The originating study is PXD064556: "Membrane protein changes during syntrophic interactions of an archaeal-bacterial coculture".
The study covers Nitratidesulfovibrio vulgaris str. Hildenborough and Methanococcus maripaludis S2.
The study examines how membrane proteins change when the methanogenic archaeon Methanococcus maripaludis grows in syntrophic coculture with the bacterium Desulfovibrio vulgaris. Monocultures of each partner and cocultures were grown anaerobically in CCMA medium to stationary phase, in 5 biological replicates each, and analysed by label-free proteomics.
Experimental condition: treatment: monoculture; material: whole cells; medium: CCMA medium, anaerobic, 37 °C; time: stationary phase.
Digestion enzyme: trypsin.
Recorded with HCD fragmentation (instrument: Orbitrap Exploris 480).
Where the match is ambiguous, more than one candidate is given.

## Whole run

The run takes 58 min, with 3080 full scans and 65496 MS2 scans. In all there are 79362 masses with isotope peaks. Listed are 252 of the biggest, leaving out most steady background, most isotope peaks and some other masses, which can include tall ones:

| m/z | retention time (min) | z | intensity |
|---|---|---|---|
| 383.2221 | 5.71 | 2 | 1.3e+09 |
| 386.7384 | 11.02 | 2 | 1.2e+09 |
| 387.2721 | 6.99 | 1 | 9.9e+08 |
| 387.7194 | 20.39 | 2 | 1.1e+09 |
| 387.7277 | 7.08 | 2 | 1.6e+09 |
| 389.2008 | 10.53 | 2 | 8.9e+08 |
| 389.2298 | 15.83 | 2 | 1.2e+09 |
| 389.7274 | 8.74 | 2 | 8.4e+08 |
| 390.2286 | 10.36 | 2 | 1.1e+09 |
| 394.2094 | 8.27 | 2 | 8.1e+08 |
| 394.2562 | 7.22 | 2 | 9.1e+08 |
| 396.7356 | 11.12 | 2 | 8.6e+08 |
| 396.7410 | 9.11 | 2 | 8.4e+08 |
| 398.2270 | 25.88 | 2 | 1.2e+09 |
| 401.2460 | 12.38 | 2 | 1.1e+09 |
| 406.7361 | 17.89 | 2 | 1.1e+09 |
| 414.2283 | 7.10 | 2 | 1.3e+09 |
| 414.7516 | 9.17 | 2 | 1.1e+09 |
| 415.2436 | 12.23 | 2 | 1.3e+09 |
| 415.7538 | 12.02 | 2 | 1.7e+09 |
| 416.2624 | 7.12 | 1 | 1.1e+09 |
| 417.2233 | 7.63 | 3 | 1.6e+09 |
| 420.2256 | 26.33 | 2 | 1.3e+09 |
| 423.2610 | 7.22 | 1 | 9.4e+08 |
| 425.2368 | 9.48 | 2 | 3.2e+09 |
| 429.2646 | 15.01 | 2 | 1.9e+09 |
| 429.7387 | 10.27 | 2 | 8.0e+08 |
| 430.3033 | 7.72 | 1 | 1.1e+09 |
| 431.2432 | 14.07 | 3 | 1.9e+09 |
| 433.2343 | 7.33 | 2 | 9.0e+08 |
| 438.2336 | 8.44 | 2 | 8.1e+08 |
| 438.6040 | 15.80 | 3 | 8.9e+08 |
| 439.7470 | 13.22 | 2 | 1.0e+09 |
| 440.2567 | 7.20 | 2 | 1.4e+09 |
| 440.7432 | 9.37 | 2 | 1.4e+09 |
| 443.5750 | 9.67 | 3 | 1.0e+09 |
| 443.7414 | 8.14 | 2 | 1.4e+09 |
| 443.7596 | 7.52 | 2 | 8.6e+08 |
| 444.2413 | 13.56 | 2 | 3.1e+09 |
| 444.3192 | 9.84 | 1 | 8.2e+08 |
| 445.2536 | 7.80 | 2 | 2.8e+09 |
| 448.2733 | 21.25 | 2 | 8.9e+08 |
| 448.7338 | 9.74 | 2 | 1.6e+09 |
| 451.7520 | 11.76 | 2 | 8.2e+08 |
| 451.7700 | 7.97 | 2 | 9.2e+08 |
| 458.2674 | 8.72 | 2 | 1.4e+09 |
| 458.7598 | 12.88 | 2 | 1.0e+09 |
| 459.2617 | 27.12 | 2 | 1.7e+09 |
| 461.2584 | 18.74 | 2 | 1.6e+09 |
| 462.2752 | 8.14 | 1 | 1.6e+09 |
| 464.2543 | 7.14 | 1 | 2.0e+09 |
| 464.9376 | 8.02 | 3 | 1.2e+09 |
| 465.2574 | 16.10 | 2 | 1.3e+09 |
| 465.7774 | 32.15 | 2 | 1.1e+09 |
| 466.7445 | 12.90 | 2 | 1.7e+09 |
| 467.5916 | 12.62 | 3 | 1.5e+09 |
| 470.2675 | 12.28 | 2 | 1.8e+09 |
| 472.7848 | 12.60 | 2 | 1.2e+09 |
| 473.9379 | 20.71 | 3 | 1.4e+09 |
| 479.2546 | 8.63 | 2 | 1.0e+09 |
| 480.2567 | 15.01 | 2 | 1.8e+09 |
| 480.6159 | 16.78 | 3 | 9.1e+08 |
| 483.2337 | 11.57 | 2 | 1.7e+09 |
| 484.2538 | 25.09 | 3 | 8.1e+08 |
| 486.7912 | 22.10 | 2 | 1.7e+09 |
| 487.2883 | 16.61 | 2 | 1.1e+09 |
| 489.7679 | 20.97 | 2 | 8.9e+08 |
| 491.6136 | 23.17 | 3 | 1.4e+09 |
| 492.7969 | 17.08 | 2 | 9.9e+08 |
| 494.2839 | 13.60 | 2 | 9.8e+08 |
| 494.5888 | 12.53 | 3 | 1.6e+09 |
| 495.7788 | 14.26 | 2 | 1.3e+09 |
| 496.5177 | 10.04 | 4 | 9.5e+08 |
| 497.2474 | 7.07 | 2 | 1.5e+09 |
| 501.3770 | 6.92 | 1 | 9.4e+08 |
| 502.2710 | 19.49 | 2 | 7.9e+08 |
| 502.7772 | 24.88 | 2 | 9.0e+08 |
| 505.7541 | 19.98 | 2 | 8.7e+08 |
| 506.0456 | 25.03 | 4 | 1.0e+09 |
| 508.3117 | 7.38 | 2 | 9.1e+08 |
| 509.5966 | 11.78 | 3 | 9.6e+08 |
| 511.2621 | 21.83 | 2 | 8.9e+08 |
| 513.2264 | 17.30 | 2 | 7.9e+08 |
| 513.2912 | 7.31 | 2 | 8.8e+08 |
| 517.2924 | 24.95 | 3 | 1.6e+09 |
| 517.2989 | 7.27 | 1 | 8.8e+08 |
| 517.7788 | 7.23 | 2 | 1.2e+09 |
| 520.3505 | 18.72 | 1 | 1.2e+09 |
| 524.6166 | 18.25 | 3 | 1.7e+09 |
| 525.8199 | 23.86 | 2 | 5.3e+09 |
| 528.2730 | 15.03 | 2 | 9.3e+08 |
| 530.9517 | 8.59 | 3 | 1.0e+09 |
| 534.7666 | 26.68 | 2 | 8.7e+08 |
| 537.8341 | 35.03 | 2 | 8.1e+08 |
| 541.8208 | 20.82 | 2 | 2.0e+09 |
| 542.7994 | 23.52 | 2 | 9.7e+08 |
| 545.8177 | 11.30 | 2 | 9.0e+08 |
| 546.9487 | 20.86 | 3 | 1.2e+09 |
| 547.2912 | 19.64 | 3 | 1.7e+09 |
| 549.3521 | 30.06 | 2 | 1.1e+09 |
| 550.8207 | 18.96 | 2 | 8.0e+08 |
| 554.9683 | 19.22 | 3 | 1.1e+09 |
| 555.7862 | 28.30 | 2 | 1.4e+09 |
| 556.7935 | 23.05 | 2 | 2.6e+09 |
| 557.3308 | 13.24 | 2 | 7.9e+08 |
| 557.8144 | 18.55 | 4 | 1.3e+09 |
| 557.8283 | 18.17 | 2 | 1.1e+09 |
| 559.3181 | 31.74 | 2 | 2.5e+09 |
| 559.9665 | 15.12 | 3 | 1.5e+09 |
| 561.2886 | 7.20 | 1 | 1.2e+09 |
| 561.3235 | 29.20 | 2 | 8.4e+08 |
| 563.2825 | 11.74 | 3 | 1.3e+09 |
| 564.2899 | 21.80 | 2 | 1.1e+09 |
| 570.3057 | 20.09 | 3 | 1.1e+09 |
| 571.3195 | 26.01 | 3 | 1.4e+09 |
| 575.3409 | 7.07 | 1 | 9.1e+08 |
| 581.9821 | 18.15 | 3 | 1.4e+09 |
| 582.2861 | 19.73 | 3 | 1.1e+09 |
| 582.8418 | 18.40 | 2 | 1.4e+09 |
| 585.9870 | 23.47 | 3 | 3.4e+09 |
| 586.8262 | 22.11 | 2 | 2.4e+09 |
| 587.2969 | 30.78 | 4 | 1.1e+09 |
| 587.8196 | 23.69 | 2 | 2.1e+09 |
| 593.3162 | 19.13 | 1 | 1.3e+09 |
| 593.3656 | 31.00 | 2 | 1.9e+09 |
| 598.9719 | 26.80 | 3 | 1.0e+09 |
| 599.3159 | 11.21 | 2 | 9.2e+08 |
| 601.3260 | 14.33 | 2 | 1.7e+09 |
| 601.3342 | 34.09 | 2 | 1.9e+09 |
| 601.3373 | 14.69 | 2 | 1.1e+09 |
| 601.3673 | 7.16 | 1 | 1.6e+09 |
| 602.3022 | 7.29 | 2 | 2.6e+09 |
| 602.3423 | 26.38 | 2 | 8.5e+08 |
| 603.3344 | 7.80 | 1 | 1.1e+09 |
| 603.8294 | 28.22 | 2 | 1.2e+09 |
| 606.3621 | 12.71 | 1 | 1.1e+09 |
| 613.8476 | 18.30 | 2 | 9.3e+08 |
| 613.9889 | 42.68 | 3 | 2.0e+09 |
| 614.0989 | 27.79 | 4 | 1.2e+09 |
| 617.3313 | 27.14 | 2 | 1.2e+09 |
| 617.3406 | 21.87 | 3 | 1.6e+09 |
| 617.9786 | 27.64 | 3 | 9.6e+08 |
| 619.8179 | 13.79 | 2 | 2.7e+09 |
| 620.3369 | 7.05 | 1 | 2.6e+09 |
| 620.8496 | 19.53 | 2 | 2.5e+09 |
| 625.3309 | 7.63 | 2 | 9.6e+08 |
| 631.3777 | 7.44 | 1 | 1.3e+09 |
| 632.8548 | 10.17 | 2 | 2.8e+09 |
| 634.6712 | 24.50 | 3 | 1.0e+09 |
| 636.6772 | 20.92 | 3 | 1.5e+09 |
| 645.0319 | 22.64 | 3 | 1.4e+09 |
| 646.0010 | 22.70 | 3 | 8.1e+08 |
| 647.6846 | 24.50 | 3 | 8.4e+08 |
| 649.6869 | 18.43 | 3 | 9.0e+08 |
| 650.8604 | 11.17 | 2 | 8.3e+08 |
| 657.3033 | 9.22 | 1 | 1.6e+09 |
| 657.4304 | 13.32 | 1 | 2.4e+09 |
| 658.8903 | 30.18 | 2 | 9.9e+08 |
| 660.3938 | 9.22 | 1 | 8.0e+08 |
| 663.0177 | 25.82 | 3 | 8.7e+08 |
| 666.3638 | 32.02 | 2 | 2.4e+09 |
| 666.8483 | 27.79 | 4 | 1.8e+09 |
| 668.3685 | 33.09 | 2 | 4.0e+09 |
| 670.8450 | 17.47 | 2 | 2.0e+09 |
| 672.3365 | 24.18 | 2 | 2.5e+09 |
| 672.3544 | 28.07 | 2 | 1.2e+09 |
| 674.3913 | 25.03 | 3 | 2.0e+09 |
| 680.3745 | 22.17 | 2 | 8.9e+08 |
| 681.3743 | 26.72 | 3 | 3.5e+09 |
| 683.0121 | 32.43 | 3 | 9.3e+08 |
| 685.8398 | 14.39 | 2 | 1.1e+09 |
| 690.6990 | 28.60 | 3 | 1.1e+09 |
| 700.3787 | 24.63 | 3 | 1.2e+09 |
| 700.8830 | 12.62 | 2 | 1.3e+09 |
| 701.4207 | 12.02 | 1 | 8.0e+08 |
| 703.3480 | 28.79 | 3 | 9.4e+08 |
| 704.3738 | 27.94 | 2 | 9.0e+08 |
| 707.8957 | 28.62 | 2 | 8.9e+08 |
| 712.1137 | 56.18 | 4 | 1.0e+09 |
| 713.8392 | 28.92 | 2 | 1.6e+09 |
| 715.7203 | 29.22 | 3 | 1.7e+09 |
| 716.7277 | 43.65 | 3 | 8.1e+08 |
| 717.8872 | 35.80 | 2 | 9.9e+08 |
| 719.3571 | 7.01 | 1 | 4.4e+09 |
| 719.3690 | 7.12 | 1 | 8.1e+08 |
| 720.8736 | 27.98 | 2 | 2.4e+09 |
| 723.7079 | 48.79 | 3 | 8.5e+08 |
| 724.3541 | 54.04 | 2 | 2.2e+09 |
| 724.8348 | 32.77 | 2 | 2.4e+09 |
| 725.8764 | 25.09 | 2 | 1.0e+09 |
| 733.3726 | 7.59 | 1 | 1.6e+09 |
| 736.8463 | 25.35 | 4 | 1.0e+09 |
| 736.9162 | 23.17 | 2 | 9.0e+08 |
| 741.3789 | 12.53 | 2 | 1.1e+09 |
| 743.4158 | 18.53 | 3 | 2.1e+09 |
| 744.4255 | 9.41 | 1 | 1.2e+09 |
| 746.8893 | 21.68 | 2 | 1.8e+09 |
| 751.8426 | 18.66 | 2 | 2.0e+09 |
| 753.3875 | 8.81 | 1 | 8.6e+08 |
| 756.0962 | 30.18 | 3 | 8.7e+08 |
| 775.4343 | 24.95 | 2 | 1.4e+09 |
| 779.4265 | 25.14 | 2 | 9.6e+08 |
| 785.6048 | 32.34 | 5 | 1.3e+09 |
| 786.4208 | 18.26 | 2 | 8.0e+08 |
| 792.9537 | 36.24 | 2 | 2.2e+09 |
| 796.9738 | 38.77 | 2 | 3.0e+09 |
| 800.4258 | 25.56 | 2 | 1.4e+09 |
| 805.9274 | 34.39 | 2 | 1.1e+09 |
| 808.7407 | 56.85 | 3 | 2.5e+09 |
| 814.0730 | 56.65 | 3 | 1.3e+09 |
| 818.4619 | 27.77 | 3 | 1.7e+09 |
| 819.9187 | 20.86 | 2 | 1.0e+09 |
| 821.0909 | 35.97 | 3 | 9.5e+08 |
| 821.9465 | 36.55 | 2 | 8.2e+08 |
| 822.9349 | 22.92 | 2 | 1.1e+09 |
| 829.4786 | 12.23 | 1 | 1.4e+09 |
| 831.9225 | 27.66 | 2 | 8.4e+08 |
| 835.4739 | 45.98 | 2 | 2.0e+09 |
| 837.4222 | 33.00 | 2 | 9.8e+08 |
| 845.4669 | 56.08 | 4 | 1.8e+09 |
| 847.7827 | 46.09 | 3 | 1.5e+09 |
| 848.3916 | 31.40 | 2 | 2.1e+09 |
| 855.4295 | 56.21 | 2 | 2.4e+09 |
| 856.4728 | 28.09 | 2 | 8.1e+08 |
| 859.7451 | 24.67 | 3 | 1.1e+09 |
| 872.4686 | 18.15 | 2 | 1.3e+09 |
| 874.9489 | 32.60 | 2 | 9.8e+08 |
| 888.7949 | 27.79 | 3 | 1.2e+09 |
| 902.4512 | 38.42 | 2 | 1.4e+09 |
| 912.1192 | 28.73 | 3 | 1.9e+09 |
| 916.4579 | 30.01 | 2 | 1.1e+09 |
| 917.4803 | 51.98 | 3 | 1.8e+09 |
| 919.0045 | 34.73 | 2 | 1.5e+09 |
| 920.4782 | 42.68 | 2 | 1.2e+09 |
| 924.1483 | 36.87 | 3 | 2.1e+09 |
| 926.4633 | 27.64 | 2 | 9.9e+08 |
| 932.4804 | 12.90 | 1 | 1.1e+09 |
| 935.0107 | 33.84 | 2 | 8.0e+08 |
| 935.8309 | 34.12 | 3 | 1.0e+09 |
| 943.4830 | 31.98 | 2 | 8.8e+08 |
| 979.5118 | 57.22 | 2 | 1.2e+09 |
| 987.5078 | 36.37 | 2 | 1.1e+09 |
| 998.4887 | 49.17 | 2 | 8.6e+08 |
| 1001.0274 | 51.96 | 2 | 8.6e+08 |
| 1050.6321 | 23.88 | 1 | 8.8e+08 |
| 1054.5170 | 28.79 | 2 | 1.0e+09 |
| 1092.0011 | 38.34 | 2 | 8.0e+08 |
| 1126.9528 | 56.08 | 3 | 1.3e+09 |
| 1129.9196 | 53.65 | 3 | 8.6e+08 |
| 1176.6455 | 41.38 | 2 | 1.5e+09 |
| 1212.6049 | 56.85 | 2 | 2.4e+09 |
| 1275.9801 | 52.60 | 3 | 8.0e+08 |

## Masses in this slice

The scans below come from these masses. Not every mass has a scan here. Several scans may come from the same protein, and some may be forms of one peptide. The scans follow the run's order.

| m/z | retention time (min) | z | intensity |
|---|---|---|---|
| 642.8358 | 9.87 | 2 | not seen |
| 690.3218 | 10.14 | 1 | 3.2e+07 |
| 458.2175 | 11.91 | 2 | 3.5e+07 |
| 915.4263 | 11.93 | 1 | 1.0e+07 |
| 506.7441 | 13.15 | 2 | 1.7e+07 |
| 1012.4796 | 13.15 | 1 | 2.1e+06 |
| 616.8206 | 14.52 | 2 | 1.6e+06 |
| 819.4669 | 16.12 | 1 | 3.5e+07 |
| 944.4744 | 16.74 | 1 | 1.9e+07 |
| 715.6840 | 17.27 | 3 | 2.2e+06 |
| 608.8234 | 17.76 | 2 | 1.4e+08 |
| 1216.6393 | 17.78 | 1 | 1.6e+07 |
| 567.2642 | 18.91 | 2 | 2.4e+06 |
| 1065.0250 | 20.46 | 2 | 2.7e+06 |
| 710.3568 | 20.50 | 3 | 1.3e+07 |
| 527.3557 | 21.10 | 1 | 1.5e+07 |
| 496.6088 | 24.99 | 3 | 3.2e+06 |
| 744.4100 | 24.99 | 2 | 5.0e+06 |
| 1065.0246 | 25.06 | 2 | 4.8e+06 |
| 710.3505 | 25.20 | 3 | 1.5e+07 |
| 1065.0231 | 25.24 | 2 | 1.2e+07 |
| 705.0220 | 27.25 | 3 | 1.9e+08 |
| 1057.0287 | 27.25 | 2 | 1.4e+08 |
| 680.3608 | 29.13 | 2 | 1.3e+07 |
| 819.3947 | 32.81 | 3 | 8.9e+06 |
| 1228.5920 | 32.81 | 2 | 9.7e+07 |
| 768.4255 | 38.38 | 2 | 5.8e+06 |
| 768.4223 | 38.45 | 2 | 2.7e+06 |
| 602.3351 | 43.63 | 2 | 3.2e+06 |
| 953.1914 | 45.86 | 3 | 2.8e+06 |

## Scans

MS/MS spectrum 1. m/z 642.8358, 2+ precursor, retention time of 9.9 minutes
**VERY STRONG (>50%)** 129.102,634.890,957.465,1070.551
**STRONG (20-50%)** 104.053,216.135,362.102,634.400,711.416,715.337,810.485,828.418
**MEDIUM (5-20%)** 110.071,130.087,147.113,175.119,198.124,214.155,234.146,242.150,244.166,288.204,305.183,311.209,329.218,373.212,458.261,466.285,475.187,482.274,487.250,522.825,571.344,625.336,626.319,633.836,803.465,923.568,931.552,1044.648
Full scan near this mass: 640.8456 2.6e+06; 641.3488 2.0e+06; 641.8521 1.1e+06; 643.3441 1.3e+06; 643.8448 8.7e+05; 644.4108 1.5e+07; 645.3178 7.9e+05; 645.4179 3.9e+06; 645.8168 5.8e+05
Interpreted peaks: Imm-M at 104.053, Imm-H at 110.071, y1-H2O at 129.102, y1-NH3 at 130.087, y1 at 147.113, internal VTK-H2O at 311.209, internal VTK at 329.218, b3 at 362.102, b4 at 475.187, y4 at 482.274, parent-H2O^2 at 633.836, y6 at 711.416, y7 at 810.485, y8 at 923.568
Rank 1: DDMIVTKPHTK [0.95]

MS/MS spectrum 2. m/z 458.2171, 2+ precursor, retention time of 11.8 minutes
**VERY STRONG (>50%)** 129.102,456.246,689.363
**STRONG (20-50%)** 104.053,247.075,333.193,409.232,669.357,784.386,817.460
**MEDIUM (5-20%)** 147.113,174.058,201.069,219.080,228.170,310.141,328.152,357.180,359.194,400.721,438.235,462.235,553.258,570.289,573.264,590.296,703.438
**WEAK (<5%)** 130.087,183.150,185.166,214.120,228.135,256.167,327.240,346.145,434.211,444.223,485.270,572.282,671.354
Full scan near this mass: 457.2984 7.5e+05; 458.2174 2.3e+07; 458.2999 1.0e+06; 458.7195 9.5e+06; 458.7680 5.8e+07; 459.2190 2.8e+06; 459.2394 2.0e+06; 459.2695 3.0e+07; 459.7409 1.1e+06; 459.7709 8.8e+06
Interpreted peaks: Imm-M at 104.053, y1-H2O at 129.102, y1-NH3 at 130.087, y1 at 147.113, a2 at 219.080, b2 at 247.075, internal PPD at 310.141, b3 at 346.145, y3 at 359.194, y4-H2O at 438.235, y4 at 456.246, y5-NH3 at 553.258, y5 at 570.289, y6 at 669.357, y7 at 784.386
Rank 1: MDVNPPDK [0.99]
Another precursor seems to contribute: VKVQEWK, charge 2, m/z 458.77; its peaks: b2 at 228.170, b3 at 327.240, y2 at 333.193, y3 at 462.235, y4 at 590.296, y5 at 689.363, y6 at 817.460

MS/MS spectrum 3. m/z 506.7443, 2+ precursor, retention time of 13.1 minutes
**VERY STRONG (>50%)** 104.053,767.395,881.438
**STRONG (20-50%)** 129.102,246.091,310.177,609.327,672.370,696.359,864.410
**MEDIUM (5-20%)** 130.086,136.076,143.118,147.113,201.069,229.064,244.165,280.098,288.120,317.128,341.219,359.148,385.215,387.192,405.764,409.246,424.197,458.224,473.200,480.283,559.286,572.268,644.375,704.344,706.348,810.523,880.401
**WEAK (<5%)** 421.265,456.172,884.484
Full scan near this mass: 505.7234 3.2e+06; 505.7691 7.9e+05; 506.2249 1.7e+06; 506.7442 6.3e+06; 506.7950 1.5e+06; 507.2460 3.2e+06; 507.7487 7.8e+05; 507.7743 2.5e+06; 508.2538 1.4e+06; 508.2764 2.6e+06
Interpreted peaks: Imm-M at 104.053, y1-H2O at 129.102, y1-NH3 at 130.086, Imm-Y at 136.076, y1 at 147.113, b2-NH3 at 229.064, b2 at 246.091, internal ASE at 288.120, y2 at 310.177, b3 at 317.128, internal SEAV at 387.192, y3 at 409.246, y4 at 480.283, y5 at 609.327, y6 at 696.359, y7 at 767.395, y8-NH3 at 864.410, y8 at 881.438
Rank 1: MNASEAVYK [0.99]

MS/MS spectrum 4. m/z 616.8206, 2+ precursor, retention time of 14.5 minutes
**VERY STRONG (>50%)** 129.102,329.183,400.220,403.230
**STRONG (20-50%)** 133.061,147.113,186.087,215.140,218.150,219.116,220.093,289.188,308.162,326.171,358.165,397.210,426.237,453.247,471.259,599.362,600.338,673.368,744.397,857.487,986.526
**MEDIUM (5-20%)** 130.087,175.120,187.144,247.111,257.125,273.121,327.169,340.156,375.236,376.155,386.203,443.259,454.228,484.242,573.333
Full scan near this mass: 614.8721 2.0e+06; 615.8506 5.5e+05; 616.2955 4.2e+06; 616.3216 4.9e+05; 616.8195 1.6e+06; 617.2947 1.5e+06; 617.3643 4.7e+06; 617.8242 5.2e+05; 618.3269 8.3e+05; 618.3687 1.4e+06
Interpreted peaks: y1-H2O at 129.102, y1-NH3 at 130.087, y1 at 147.113, a2 at 219.116, b2 at 247.111, b3 at 376.155, y7 at 673.368, y8 at 744.397, y9 at 857.487, y10 at 986.526
Rank 1: M[+15.9949]VELAGNAGQVK [0.90]

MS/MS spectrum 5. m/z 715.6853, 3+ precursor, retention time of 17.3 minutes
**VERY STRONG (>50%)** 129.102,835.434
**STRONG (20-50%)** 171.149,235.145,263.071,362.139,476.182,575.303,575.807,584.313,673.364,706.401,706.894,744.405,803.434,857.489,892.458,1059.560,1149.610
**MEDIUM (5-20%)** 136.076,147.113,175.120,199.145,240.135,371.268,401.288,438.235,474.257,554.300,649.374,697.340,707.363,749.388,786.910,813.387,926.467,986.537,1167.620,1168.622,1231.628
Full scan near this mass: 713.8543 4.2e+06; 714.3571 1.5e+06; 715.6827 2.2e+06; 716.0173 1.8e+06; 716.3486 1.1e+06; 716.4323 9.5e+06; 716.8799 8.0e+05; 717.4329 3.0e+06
Against scan 4, the neutral mass is about 912.41 Da heavier. Recurring here: scan 4's y1, y7, y8, y9 and y10.
Interpreted peaks: y1-H2O at 129.102, y1 at 147.113, b2 at 263.071, b3 at 362.139, internal PPDK at 438.235, b4 at 476.182, y7 at 673.364, y8 at 744.405, y15^2 at 786.910, y16-CH4SO^2 at 803.434, y16^2 at 835.434, y9 at 857.489, y17^2 at 892.458, y10 at 986.537
Rank 1: M[+15.9949]DVNPPDKM[+15.9949]VELAGNAGQVK [0.90]

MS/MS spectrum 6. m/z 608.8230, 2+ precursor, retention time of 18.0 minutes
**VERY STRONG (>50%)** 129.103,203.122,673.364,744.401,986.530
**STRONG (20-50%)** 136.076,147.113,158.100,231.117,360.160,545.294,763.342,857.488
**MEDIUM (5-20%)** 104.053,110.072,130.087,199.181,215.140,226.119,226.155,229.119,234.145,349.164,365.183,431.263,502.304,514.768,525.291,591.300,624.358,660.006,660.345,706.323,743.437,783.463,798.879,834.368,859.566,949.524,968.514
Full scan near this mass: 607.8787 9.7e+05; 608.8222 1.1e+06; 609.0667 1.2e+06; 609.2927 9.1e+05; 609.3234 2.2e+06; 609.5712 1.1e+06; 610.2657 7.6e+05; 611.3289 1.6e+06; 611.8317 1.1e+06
Relative to scan 4, this peptide measures about 16.00 Da lighter. Recurring here: scan 4's y1, y7, y8, y9 and y10. Moved by the same mass: scan 4's b2 to 231.117, b3 to 360.160.
Interpreted peaks: Imm-M at 104.053, y1-H2O at 129.103, y1-NH3 at 130.087, y1 at 147.113, a2 at 203.122, internal VE at 229.119, b2 at 231.117, b3 at 360.160, y4 at 431.263, y5 at 502.304, y7 at 673.364, y8 at 744.401, y9 at 857.488, y10-H2O at 968.514, y10 at 986.530
Rank 1: MVELAGNAGQVK [0.99]

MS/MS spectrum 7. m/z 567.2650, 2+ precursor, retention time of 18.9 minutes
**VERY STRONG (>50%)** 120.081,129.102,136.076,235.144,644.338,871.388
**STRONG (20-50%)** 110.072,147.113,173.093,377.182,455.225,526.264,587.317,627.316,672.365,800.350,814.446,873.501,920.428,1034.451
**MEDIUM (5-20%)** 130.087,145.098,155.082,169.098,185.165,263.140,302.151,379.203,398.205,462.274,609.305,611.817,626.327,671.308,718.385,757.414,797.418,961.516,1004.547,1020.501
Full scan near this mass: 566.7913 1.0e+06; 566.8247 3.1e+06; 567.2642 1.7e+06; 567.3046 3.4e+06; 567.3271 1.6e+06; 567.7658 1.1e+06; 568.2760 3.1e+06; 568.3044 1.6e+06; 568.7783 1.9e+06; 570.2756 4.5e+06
Interpreted peaks: y1-H2O at 129.102, y1-NH3 at 130.087, Imm-Y at 136.076, y1 at 147.113, a2 at 235.144, b2 at 263.140, y3 at 379.203, y5 at 671.308, y6 at 800.350, y7 at 871.388, y8 at 1034.451
Rank 1: VYAEEYMTK [0.99]

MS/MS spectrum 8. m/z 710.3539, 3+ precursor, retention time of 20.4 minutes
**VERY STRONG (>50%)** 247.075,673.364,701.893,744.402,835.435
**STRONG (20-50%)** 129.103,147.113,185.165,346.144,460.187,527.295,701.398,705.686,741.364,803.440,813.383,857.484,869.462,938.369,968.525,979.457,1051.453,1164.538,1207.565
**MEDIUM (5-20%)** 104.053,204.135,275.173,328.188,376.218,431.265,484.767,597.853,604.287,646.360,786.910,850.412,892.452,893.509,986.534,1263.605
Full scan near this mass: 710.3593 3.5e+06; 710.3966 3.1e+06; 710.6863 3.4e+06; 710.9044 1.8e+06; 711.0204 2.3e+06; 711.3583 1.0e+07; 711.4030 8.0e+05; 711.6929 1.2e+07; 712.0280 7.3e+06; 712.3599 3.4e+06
Against scan 5, this peptide measures about 15.99 Da lighter. Recurring here: that scan's y1, y7, y8, y9, y10, y15^2, y16^2 and y17^2. Moved by the same mass: that scan's b2 to 247.075, b3 to 346.144, b4 to 460.187.
Interpreted peaks: Imm-M at 104.053, y1-H2O at 129.103, y1 at 147.113, b2 at 247.075, b3 at 346.144, y4 at 431.265, b4 at 460.187, y10-H2O^2 at 484.767, y7 at 673.364, y8 at 744.402, y15^2 at 786.910, y16-CH4SO^2 at 803.440, y16^2 at 835.435, y9 at 857.484, y17^2 at 892.452, y10-H2O at 968.525, y10 at 986.534
Rank 1: MDVNPPDKM[+15.9949]VELAGNAGQVK [0.99]

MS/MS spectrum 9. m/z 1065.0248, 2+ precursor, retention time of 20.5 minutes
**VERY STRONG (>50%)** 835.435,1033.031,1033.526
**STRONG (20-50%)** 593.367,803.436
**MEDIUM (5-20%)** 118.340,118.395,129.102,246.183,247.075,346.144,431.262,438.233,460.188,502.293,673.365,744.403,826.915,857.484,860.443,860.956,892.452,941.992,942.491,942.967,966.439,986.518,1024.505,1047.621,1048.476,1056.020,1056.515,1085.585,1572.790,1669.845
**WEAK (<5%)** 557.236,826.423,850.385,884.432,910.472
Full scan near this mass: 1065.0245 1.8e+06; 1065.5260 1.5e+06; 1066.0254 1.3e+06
Same neutral mass as scan 8, at another charge and at about the same time. The peaks in common include scan 8's b4, y4, y7, y8, y9, y10, y16^2 and y17^2.
Interpreted peaks: y1-H2O at 129.102, y2 at 246.183, b2 at 247.075, b3 at 346.144, y4 at 431.262, internal PPDK at 438.233, b4 at 460.188, y5 at 502.293, b5 at 557.236, y7 at 673.365, y8 at 744.403, y16-CH4SO^2 at 803.436, y16-H2O^2 at 826.423, y16-NH3^2 at 826.915, y16^2 at 835.435, y9 at 857.484, y17^2 at 892.452, y18^2 at 941.992, y18^2+i at 942.491, y10 at 986.518, parent-CH4SO^2 at 1033.031, parent-CH4SO^2+i at 1033.526, parent-H2O^2 at 1056.020, parent-NH3^2 at 1056.515, y11 at 1085.585, y15 at 1572.790, y16 at 1669.845
Rank 1: MDVNPPDKM[+15.9949]VELAGNAGQVK [0.99]

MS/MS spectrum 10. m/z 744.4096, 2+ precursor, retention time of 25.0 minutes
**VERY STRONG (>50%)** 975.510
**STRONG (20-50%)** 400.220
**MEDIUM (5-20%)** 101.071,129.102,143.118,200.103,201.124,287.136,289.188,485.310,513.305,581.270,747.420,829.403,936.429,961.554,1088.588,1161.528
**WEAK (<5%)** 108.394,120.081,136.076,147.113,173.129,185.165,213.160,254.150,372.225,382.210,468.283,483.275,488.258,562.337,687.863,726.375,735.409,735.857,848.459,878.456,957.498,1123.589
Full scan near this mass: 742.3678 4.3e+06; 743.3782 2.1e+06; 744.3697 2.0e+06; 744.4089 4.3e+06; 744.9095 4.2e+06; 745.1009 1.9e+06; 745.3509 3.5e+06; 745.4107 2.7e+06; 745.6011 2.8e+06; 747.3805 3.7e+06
Interpreted peaks: Imm-Q at 101.071, y1-H2O at 129.102, y1 at 147.113, a2 at 173.129, internal AQ at 200.103, b2 at 201.124, b3-H2O at 254.150, internal SAQ at 287.136, a4 at 372.225, b4-H2O at 382.210, b4 at 400.220, a5 at 485.310, y8^2 at 488.258, b5 at 513.305, y4 at 562.337, y12^2 at 687.863, parent-H2O^2 at 735.409, y6 at 747.420, y7 at 878.456, y8-H2O at 957.498, y8 at 975.510, y9 at 1088.588
Rank 1: ISAQIPMGQWTKK [0.99]

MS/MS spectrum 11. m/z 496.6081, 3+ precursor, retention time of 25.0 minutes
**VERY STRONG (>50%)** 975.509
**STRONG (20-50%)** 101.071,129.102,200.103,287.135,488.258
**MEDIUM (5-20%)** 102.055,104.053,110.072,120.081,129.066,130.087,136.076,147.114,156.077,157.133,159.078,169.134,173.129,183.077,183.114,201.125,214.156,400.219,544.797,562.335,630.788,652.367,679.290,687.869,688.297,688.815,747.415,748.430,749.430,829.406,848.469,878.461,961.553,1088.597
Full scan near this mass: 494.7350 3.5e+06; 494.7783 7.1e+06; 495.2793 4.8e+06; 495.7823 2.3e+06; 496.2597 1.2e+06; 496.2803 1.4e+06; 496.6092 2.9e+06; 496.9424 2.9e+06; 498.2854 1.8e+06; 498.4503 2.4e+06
The same neutral mass as scan 10, in a different charge state and at about the same time. Shared peaks include that scan's y1, y4, y6, y7, y8, y8^2, y9 and y12^2.
Interpreted peaks: Imm-Q at 101.071, Imm-M at 104.053, y1-H2O at 129.102, y1-NH3 at 130.087, y1 at 147.114, internal SA at 159.078, a2 at 173.129, b2-H2O at 183.114, internal AQ at 200.103, b2 at 201.125, internal SAQ at 287.135, b4 at 400.219, y8^2 at 488.258, y9^2 at 544.797, y4 at 562.335, y12^2 at 687.869, y6 at 747.415, y7 at 878.461, y8 at 975.509, y9 at 1088.597
Rank 1: ISAQIPMGQWTKK [0.99]

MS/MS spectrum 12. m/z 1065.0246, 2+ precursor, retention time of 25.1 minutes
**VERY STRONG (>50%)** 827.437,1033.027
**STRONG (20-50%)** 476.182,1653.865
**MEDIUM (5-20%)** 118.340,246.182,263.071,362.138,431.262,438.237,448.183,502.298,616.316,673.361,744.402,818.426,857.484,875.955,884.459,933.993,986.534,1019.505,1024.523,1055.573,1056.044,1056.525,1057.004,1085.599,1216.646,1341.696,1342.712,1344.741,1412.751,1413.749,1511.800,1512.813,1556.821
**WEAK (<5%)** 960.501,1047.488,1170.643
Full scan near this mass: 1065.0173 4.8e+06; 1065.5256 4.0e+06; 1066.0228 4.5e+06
Same precursor as scan 9, but 5 min later. A modification may sit on another residue here, which would move the fragments between the two sites. Recurring here: that scan's y2, y4, y5, y7, y8, y9, y10 and y11.
Interpreted peaks: y2 at 246.182, b2 at 263.071, b3 at 362.138, y4 at 431.262, internal PPDK at 438.237, b4 at 476.182, y5 at 502.298, y7 at 673.361, y8 at 744.402, y16-H2O^2 at 818.426, y16^2 at 827.437, y9 at 857.484, y17^2 at 884.459, y18^2 at 933.993, y10 at 986.534, parent-CH4SO^2 at 1033.027, y11 at 1085.599, y12 at 1216.646, y13 at 1344.741, y15 at 1556.821, y16 at 1653.865
Rank 1: M[+15.9949]DVNPPDKMVELAGNAGQVK [0.99]

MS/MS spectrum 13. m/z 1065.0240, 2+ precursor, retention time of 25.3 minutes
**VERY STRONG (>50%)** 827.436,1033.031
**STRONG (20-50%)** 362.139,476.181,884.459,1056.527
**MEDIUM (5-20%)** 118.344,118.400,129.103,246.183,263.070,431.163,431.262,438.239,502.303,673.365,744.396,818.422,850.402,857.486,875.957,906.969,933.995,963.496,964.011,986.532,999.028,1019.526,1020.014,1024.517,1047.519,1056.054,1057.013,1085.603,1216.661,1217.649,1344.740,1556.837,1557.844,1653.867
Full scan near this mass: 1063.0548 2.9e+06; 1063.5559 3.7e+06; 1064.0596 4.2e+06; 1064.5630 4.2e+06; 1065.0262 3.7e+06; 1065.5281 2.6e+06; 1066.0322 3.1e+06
Same precursor as scan 12 and at about the same time. Shared peaks include that scan's y9, y10, y11, y13, y16, y16^2, y17^2 and y18^2.
Interpreted peaks: y1-H2O at 129.103, y2 at 246.183, b2 at 263.070, b3 at 362.139, y4 at 431.262, internal PPDK at 438.239, b4 at 476.181, y5 at 502.303, y7 at 673.365, y8 at 744.396, y16-H2O^2 at 818.422, y16^2 at 827.436, y9 at 857.486, y17-NH3^2 at 875.957, y17^2 at 884.459, y18^2 at 933.995, y10 at 986.532, parent-CH4SO^2 at 1033.031, y11 at 1085.603, y13 at 1344.740, y16 at 1653.867
Rank 1: M[+15.9949]DVNPPDKMVELAGNAGQVK [0.99]

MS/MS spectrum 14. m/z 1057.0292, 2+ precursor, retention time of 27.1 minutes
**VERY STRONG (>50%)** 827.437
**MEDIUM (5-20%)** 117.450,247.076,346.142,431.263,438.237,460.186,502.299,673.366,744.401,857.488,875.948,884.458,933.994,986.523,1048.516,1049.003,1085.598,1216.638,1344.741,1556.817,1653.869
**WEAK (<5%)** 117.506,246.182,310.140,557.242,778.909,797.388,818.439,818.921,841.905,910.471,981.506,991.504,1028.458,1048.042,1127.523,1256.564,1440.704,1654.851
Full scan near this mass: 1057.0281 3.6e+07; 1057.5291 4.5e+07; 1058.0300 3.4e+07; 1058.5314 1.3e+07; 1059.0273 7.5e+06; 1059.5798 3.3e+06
Against scan 13, the neutral mass is about 15.99 Da lighter. Recurring here: that scan's y9, y10, y11, y13, y16, y16^2, y17^2 and y18^2. Moved by the same mass: scan 13's b2 to 247.076, b3 to 346.142, b4 to 460.186.
Interpreted peaks: y2 at 246.182, b2 at 247.076, internal PPD at 310.140, b3 at 346.142, y4 at 431.263, internal PPDK at 438.237, b4 at 460.186, y5 at 502.299, b5 at 557.242, y7 at 673.366, y8 at 744.401, y15^2 at 778.909, y16-H2O^2 at 818.439, y16-NH3^2 at 818.921, y16^2 at 827.437, b16^2 at 841.905, y9 at 857.488, y17-NH3^2 at 875.948, y17^2 at 884.458, y18^2 at 933.994, y10 at 986.523, y19^2 at 991.504, b9 at 1028.458, parent-NH3^2 at 1048.516, y11 at 1085.598, b10 at 1127.523, y12 at 1216.638, b11 at 1256.564, y13 at 1344.741, b13 at 1440.704, y15 at 1556.817, y16 at 1653.869
Rank 1: MDVNPPDKMVELAGNAGQVK [0.99]

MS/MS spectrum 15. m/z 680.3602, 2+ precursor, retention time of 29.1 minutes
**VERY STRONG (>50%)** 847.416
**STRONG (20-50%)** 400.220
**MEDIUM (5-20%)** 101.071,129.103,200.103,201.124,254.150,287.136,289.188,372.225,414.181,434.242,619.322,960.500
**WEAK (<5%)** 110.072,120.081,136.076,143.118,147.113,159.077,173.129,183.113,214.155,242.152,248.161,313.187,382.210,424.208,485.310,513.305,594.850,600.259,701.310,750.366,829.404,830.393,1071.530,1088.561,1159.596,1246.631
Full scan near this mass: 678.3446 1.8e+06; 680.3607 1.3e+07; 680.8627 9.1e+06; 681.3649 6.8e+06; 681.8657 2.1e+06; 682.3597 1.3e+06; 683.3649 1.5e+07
Relative to scan 11, the neutral mass is about 128.10 Da lighter. The peaks in common include scan 11's b2, b4 and y1. Shifted by that mass, divided by the ion's charge: that scan's y4 to 434.242 (y3 here), y6 to 619.322 (y5 here), y7 to 750.366 (y6 here), y8 to 847.416 (y7 here), y8^2 to 424.208 (y7^2 here).
Interpreted peaks: Imm-Q at 101.071, y1-H2O at 129.103, y1 at 147.113, internal SA at 159.077, a2 at 173.129, b2-H2O at 183.113, internal AQ at 200.103, b2 at 201.124, internal QI-CO at 214.155, internal QI at 242.152, y2 at 248.161, b3-H2O at 254.150, internal SAQ at 287.136, internal AQI at 313.187, a4 at 372.225, b4-H2O at 382.210, b4 at 400.220, internal PMGQ at 414.181, y7^2 at 424.208, y3 at 434.242, a5 at 485.310, b5 at 513.305, internal PMGQW at 600.259, y5 at 619.322, internal PMGQWT at 701.310, y6 at 750.366, y7-H2O at 829.404, y7-NH3 at 830.393, y7 at 847.416, y8 at 960.500, y9-NH3 at 1071.530, y9 at 1088.561, y10 at 1159.596, y11 at 1246.631
Rank 1: ISAQIPMGQWTK [0.99]

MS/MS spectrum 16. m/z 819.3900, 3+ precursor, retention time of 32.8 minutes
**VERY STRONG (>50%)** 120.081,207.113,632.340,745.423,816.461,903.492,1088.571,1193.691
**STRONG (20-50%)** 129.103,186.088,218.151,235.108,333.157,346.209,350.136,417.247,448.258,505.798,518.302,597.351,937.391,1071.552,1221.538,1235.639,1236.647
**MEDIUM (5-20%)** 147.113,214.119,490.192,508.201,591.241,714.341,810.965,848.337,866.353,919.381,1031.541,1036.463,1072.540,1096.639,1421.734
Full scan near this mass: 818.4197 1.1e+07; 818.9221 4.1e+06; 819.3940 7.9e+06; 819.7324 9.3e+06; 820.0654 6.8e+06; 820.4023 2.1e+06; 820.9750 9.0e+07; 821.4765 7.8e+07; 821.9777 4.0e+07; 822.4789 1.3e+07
Interpreted peaks: Imm-F at 120.081, y1-H2O at 129.103, y1 at 147.113, internal NA at 186.088, a2 at 207.113, internal VN at 214.119, y2 at 218.151, b2 at 235.108, internal NAF at 333.157, y3 at 346.209, b3 at 350.136, y4 at 417.247, b5-H2O at 490.192, b5 at 508.201, b6-H2O at 591.241, y6 at 632.340, y7 at 745.423, y8 at 816.461, b9-H2O at 848.337, b9 at 866.353, y9 at 903.492, b10-H2O at 919.381, b10 at 937.391, y10 at 1031.541, b11 at 1036.463, y11-NH3 at 1071.552, y11 at 1088.571, b13 at 1221.538, y12 at 1235.639, y12+i at 1236.647
Rank 1: SFDSATGEAAVNAFGQSAINTAQAK [0.90]

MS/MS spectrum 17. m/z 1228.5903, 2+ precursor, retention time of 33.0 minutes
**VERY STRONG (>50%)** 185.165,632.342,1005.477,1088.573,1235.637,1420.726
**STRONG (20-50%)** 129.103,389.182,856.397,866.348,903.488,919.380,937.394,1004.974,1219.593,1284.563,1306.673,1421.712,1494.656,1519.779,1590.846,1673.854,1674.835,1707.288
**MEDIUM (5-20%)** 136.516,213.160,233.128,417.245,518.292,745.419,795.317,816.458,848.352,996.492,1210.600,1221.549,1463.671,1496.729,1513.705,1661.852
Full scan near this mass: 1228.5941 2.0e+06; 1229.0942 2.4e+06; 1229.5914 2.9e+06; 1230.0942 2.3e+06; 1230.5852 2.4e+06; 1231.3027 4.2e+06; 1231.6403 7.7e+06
The same neutral mass as scan 16, at another charge and at about the same time. Recurring here: scan 16's b13, y4, y6, y7, y8, y9, y11 and y12.
Interpreted peaks: y1-H2O at 129.103, y4 at 417.245, y5 at 518.292, y6 at 632.342, y7 at 745.419, b8 at 795.317, y8 at 816.458, b9-H2O at 848.352, b9 at 866.348, y9 at 903.488, b10-H2O at 919.380, b10 at 937.394, y11 at 1088.573, parent-H2O^2 at 1219.593, b13 at 1221.549, y12 at 1235.637, y13 at 1306.673, y14 at 1420.726, y15 at 1519.779, y16 at 1590.846, y17 at 1661.852
Rank 1: SFDSATGEAAVNAFGQSAINTAQAK [0.99]

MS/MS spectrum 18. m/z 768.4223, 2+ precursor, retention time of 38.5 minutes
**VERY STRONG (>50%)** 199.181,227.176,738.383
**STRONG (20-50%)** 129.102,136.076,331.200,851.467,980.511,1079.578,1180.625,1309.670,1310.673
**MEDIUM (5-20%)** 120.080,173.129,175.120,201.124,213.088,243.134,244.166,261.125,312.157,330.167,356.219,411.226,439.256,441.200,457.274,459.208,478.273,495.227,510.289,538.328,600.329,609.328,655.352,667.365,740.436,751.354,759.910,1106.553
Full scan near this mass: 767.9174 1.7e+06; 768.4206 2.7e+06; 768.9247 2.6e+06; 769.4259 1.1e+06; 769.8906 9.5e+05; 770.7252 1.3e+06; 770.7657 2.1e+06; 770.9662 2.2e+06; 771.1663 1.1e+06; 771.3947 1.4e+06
Interpreted peaks: Imm-F at 120.080, y1-H2O at 129.102, Imm-Y at 136.076, internal TV-CO at 173.129, a2 at 199.181, internal TV at 201.124, b2 at 227.176, internal LE at 243.134, y2 at 244.166, internal PY at 261.125, internal ETV-H2O at 312.157, internal ETV at 330.167, y3 at 331.200, b3 at 356.219, b4-H2O at 439.256, internal ETVE at 459.208, internal PYFS at 495.227, b5-H2O at 538.328, b6-H2O at 667.365, y6 at 738.383, parent-NH3^2 at 759.910, y7 at 851.467, y8 at 980.511, y9 at 1079.578, y10 at 1180.625, y11 at 1309.670, y11+i at 1310.673
Rank 1: LLETVEIPYFSPK [0.99]

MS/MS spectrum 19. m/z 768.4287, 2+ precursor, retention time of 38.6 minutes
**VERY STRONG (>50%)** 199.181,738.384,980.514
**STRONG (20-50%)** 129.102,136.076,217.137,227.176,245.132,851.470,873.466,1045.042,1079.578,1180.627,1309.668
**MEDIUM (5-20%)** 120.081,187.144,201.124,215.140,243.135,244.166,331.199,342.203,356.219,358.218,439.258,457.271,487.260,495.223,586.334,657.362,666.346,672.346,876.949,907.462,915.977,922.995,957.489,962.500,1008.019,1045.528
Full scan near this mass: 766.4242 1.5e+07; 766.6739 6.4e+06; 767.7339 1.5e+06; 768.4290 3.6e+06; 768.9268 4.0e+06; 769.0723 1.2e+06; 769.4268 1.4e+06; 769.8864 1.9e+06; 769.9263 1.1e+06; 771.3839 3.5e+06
Same precursor as scan 18 and at about the same time. Recurring here: scan 18's y2, y3, y6, y7, y8, y9, y10 and y11.
Interpreted peaks: Imm-F at 120.081, y1-H2O at 129.102, Imm-Y at 136.076, a2 at 199.181, internal TV at 201.124, internal LE-CO at 215.140, b2 at 227.176, internal LE at 243.135, y2 at 244.166, y3 at 331.199, internal VEI at 342.203, b3 at 356.219, b4-H2O at 439.258, b4 at 457.271, internal PYFS at 495.223, y6 at 738.384, y7 at 851.470, y8-H2O at 962.500, y8 at 980.514, y9 at 1079.578, y10 at 1180.627, y11 at 1309.668
Rank 1: LLETVEIPYFSPK [0.99]

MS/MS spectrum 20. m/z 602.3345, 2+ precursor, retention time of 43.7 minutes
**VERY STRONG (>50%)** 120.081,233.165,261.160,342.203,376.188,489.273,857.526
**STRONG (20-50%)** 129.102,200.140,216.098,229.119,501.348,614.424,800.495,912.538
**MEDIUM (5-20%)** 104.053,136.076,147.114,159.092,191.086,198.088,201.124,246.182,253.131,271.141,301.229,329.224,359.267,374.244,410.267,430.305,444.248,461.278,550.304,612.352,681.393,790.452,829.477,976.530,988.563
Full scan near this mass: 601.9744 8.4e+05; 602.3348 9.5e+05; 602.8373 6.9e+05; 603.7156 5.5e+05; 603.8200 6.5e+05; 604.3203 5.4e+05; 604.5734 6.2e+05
Interpreted peaks: Imm-M at 104.053, y1-H2O at 129.102, y1 at 147.114, Imm-W at 159.092, b3-H2O at 198.088, b3 at 216.098, y2 at 246.182, y3 at 359.267, y4 at 430.305, y5 at 501.348, y6 at 614.424, y7 at 800.495, y8 at 857.526, y9 at 988.563
Rank 1: AGSMGWLAALVK [0.99]

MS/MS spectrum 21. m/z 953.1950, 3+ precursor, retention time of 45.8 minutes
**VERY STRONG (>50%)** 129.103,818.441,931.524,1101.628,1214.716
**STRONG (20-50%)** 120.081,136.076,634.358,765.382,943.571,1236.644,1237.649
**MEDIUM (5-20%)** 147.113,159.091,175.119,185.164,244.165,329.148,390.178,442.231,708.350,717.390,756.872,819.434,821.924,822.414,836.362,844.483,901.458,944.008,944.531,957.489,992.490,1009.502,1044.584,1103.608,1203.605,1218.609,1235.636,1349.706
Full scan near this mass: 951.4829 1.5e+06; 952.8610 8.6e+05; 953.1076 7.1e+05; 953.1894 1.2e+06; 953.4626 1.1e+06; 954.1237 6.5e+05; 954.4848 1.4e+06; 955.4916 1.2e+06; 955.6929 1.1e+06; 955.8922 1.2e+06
Interpreted peaks: Imm-F at 120.081, y1 at 175.119, b6 at 634.358, b13^2 at 708.350, y6 at 717.390, b14-NH3^2 at 756.872, b14^2 at 765.382, y7 at 818.441, b15^2 at 821.924, b8 at 844.483, y8 at 931.524, b9 at 943.571, y17^2 at 957.489, y9 at 1044.584, y10 at 1101.628, y20-NH3^2 at 1103.608, y11 at 1214.716, b23^2 at 1235.636
Rank 1: TGFSKLPIVDENNNILGIITNTDVIR picked at isotope +1 [0.99]

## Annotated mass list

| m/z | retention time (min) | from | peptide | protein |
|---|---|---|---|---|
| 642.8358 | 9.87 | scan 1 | DDMIVTKPHTK | CBS domain-containing protein (Q6M0I3) |
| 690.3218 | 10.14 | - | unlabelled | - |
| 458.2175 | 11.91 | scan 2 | MDVNPPDK | fdhC |
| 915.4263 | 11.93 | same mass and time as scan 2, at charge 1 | MDVNPPDK | fdhC |
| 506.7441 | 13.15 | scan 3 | MNASEAVYK | comD |
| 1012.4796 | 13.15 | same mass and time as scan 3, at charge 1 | MNASEAVYK | comD |
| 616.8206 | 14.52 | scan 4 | M[+15.9949]VELAGNAGQVK | fdhC |
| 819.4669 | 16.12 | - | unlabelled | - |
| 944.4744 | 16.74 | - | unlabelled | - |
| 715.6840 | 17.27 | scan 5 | M[+15.9949]DVNPPDKM[+15.9949]VELAGNAGQVK | fdhC |
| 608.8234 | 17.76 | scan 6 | MVELAGNAGQVK | fdhC |
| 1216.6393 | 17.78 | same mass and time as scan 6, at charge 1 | MVELAGNAGQVK | fdhC |
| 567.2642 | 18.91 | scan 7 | VYAEEYMTK | CBS domain-containing protein (Q6M0I3) |
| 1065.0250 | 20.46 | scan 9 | MDVNPPDKM[+15.9949]VELAGNAGQVK | fdhC |
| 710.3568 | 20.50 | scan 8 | MDVNPPDKM[+15.9949]VELAGNAGQVK | fdhC |
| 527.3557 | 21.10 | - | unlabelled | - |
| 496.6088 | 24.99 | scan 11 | ISAQIPMGQWTKK | comD |
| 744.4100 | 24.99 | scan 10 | ISAQIPMGQWTKK | comD |
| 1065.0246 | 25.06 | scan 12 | M[+15.9949]DVNPPDKMVELAGNAGQVK | fdhC |
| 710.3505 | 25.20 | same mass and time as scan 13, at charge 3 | M[+15.9949]DVNPPDKMVELAGNAGQVK | fdhC |
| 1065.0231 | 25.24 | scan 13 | M[+15.9949]DVNPPDKMVELAGNAGQVK | fdhC |
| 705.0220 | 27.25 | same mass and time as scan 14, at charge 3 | MDVNPPDKMVELAGNAGQVK | fdhC |
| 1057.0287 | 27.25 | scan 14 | MDVNPPDKMVELAGNAGQVK | fdhC |
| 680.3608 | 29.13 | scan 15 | ISAQIPMGQWTK | comD |
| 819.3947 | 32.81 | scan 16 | SFDSATGEAAVNAFGQSAINTAQAK | fdhC |
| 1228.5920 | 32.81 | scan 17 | SFDSATGEAAVNAFGQSAINTAQAK | fdhC |
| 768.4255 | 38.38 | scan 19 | LLETVEIPYFSPK | comD |
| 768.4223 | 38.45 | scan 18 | LLETVEIPYFSPK | comD |
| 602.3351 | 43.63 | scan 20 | AGSMGWLAALVK | fdhC |
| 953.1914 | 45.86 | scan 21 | TGFSKLPIVDENNNILGIITNTDVIR picked at isotope +1 | CBS domain-containing protein (Q6M0I3) |

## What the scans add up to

- Scans 1, 7 and 21: 3 peptides of CBS domain-containing protein (MMP0287, Q6M0I3). These scans cover residues 2-10, 70-80 and 91-116 of its 264 residues.
- Scans 2, 4, 5, 6, 8, 9, 12, 13, 14, 16, 17 and 20: 5 peptides of Formate transporter (fdhC, Q6LXP8). These scans cover residues 1-20, 135-159 and 166-177 of its 274 residues.
- Scans 3, 10, 11, 15, 18 and 19: 4 peptides of Sulfopyruvate decarboxylase subunit alpha (comD, Q6M060). These scans cover residues 1-9 and 106-131 of its 167 residues.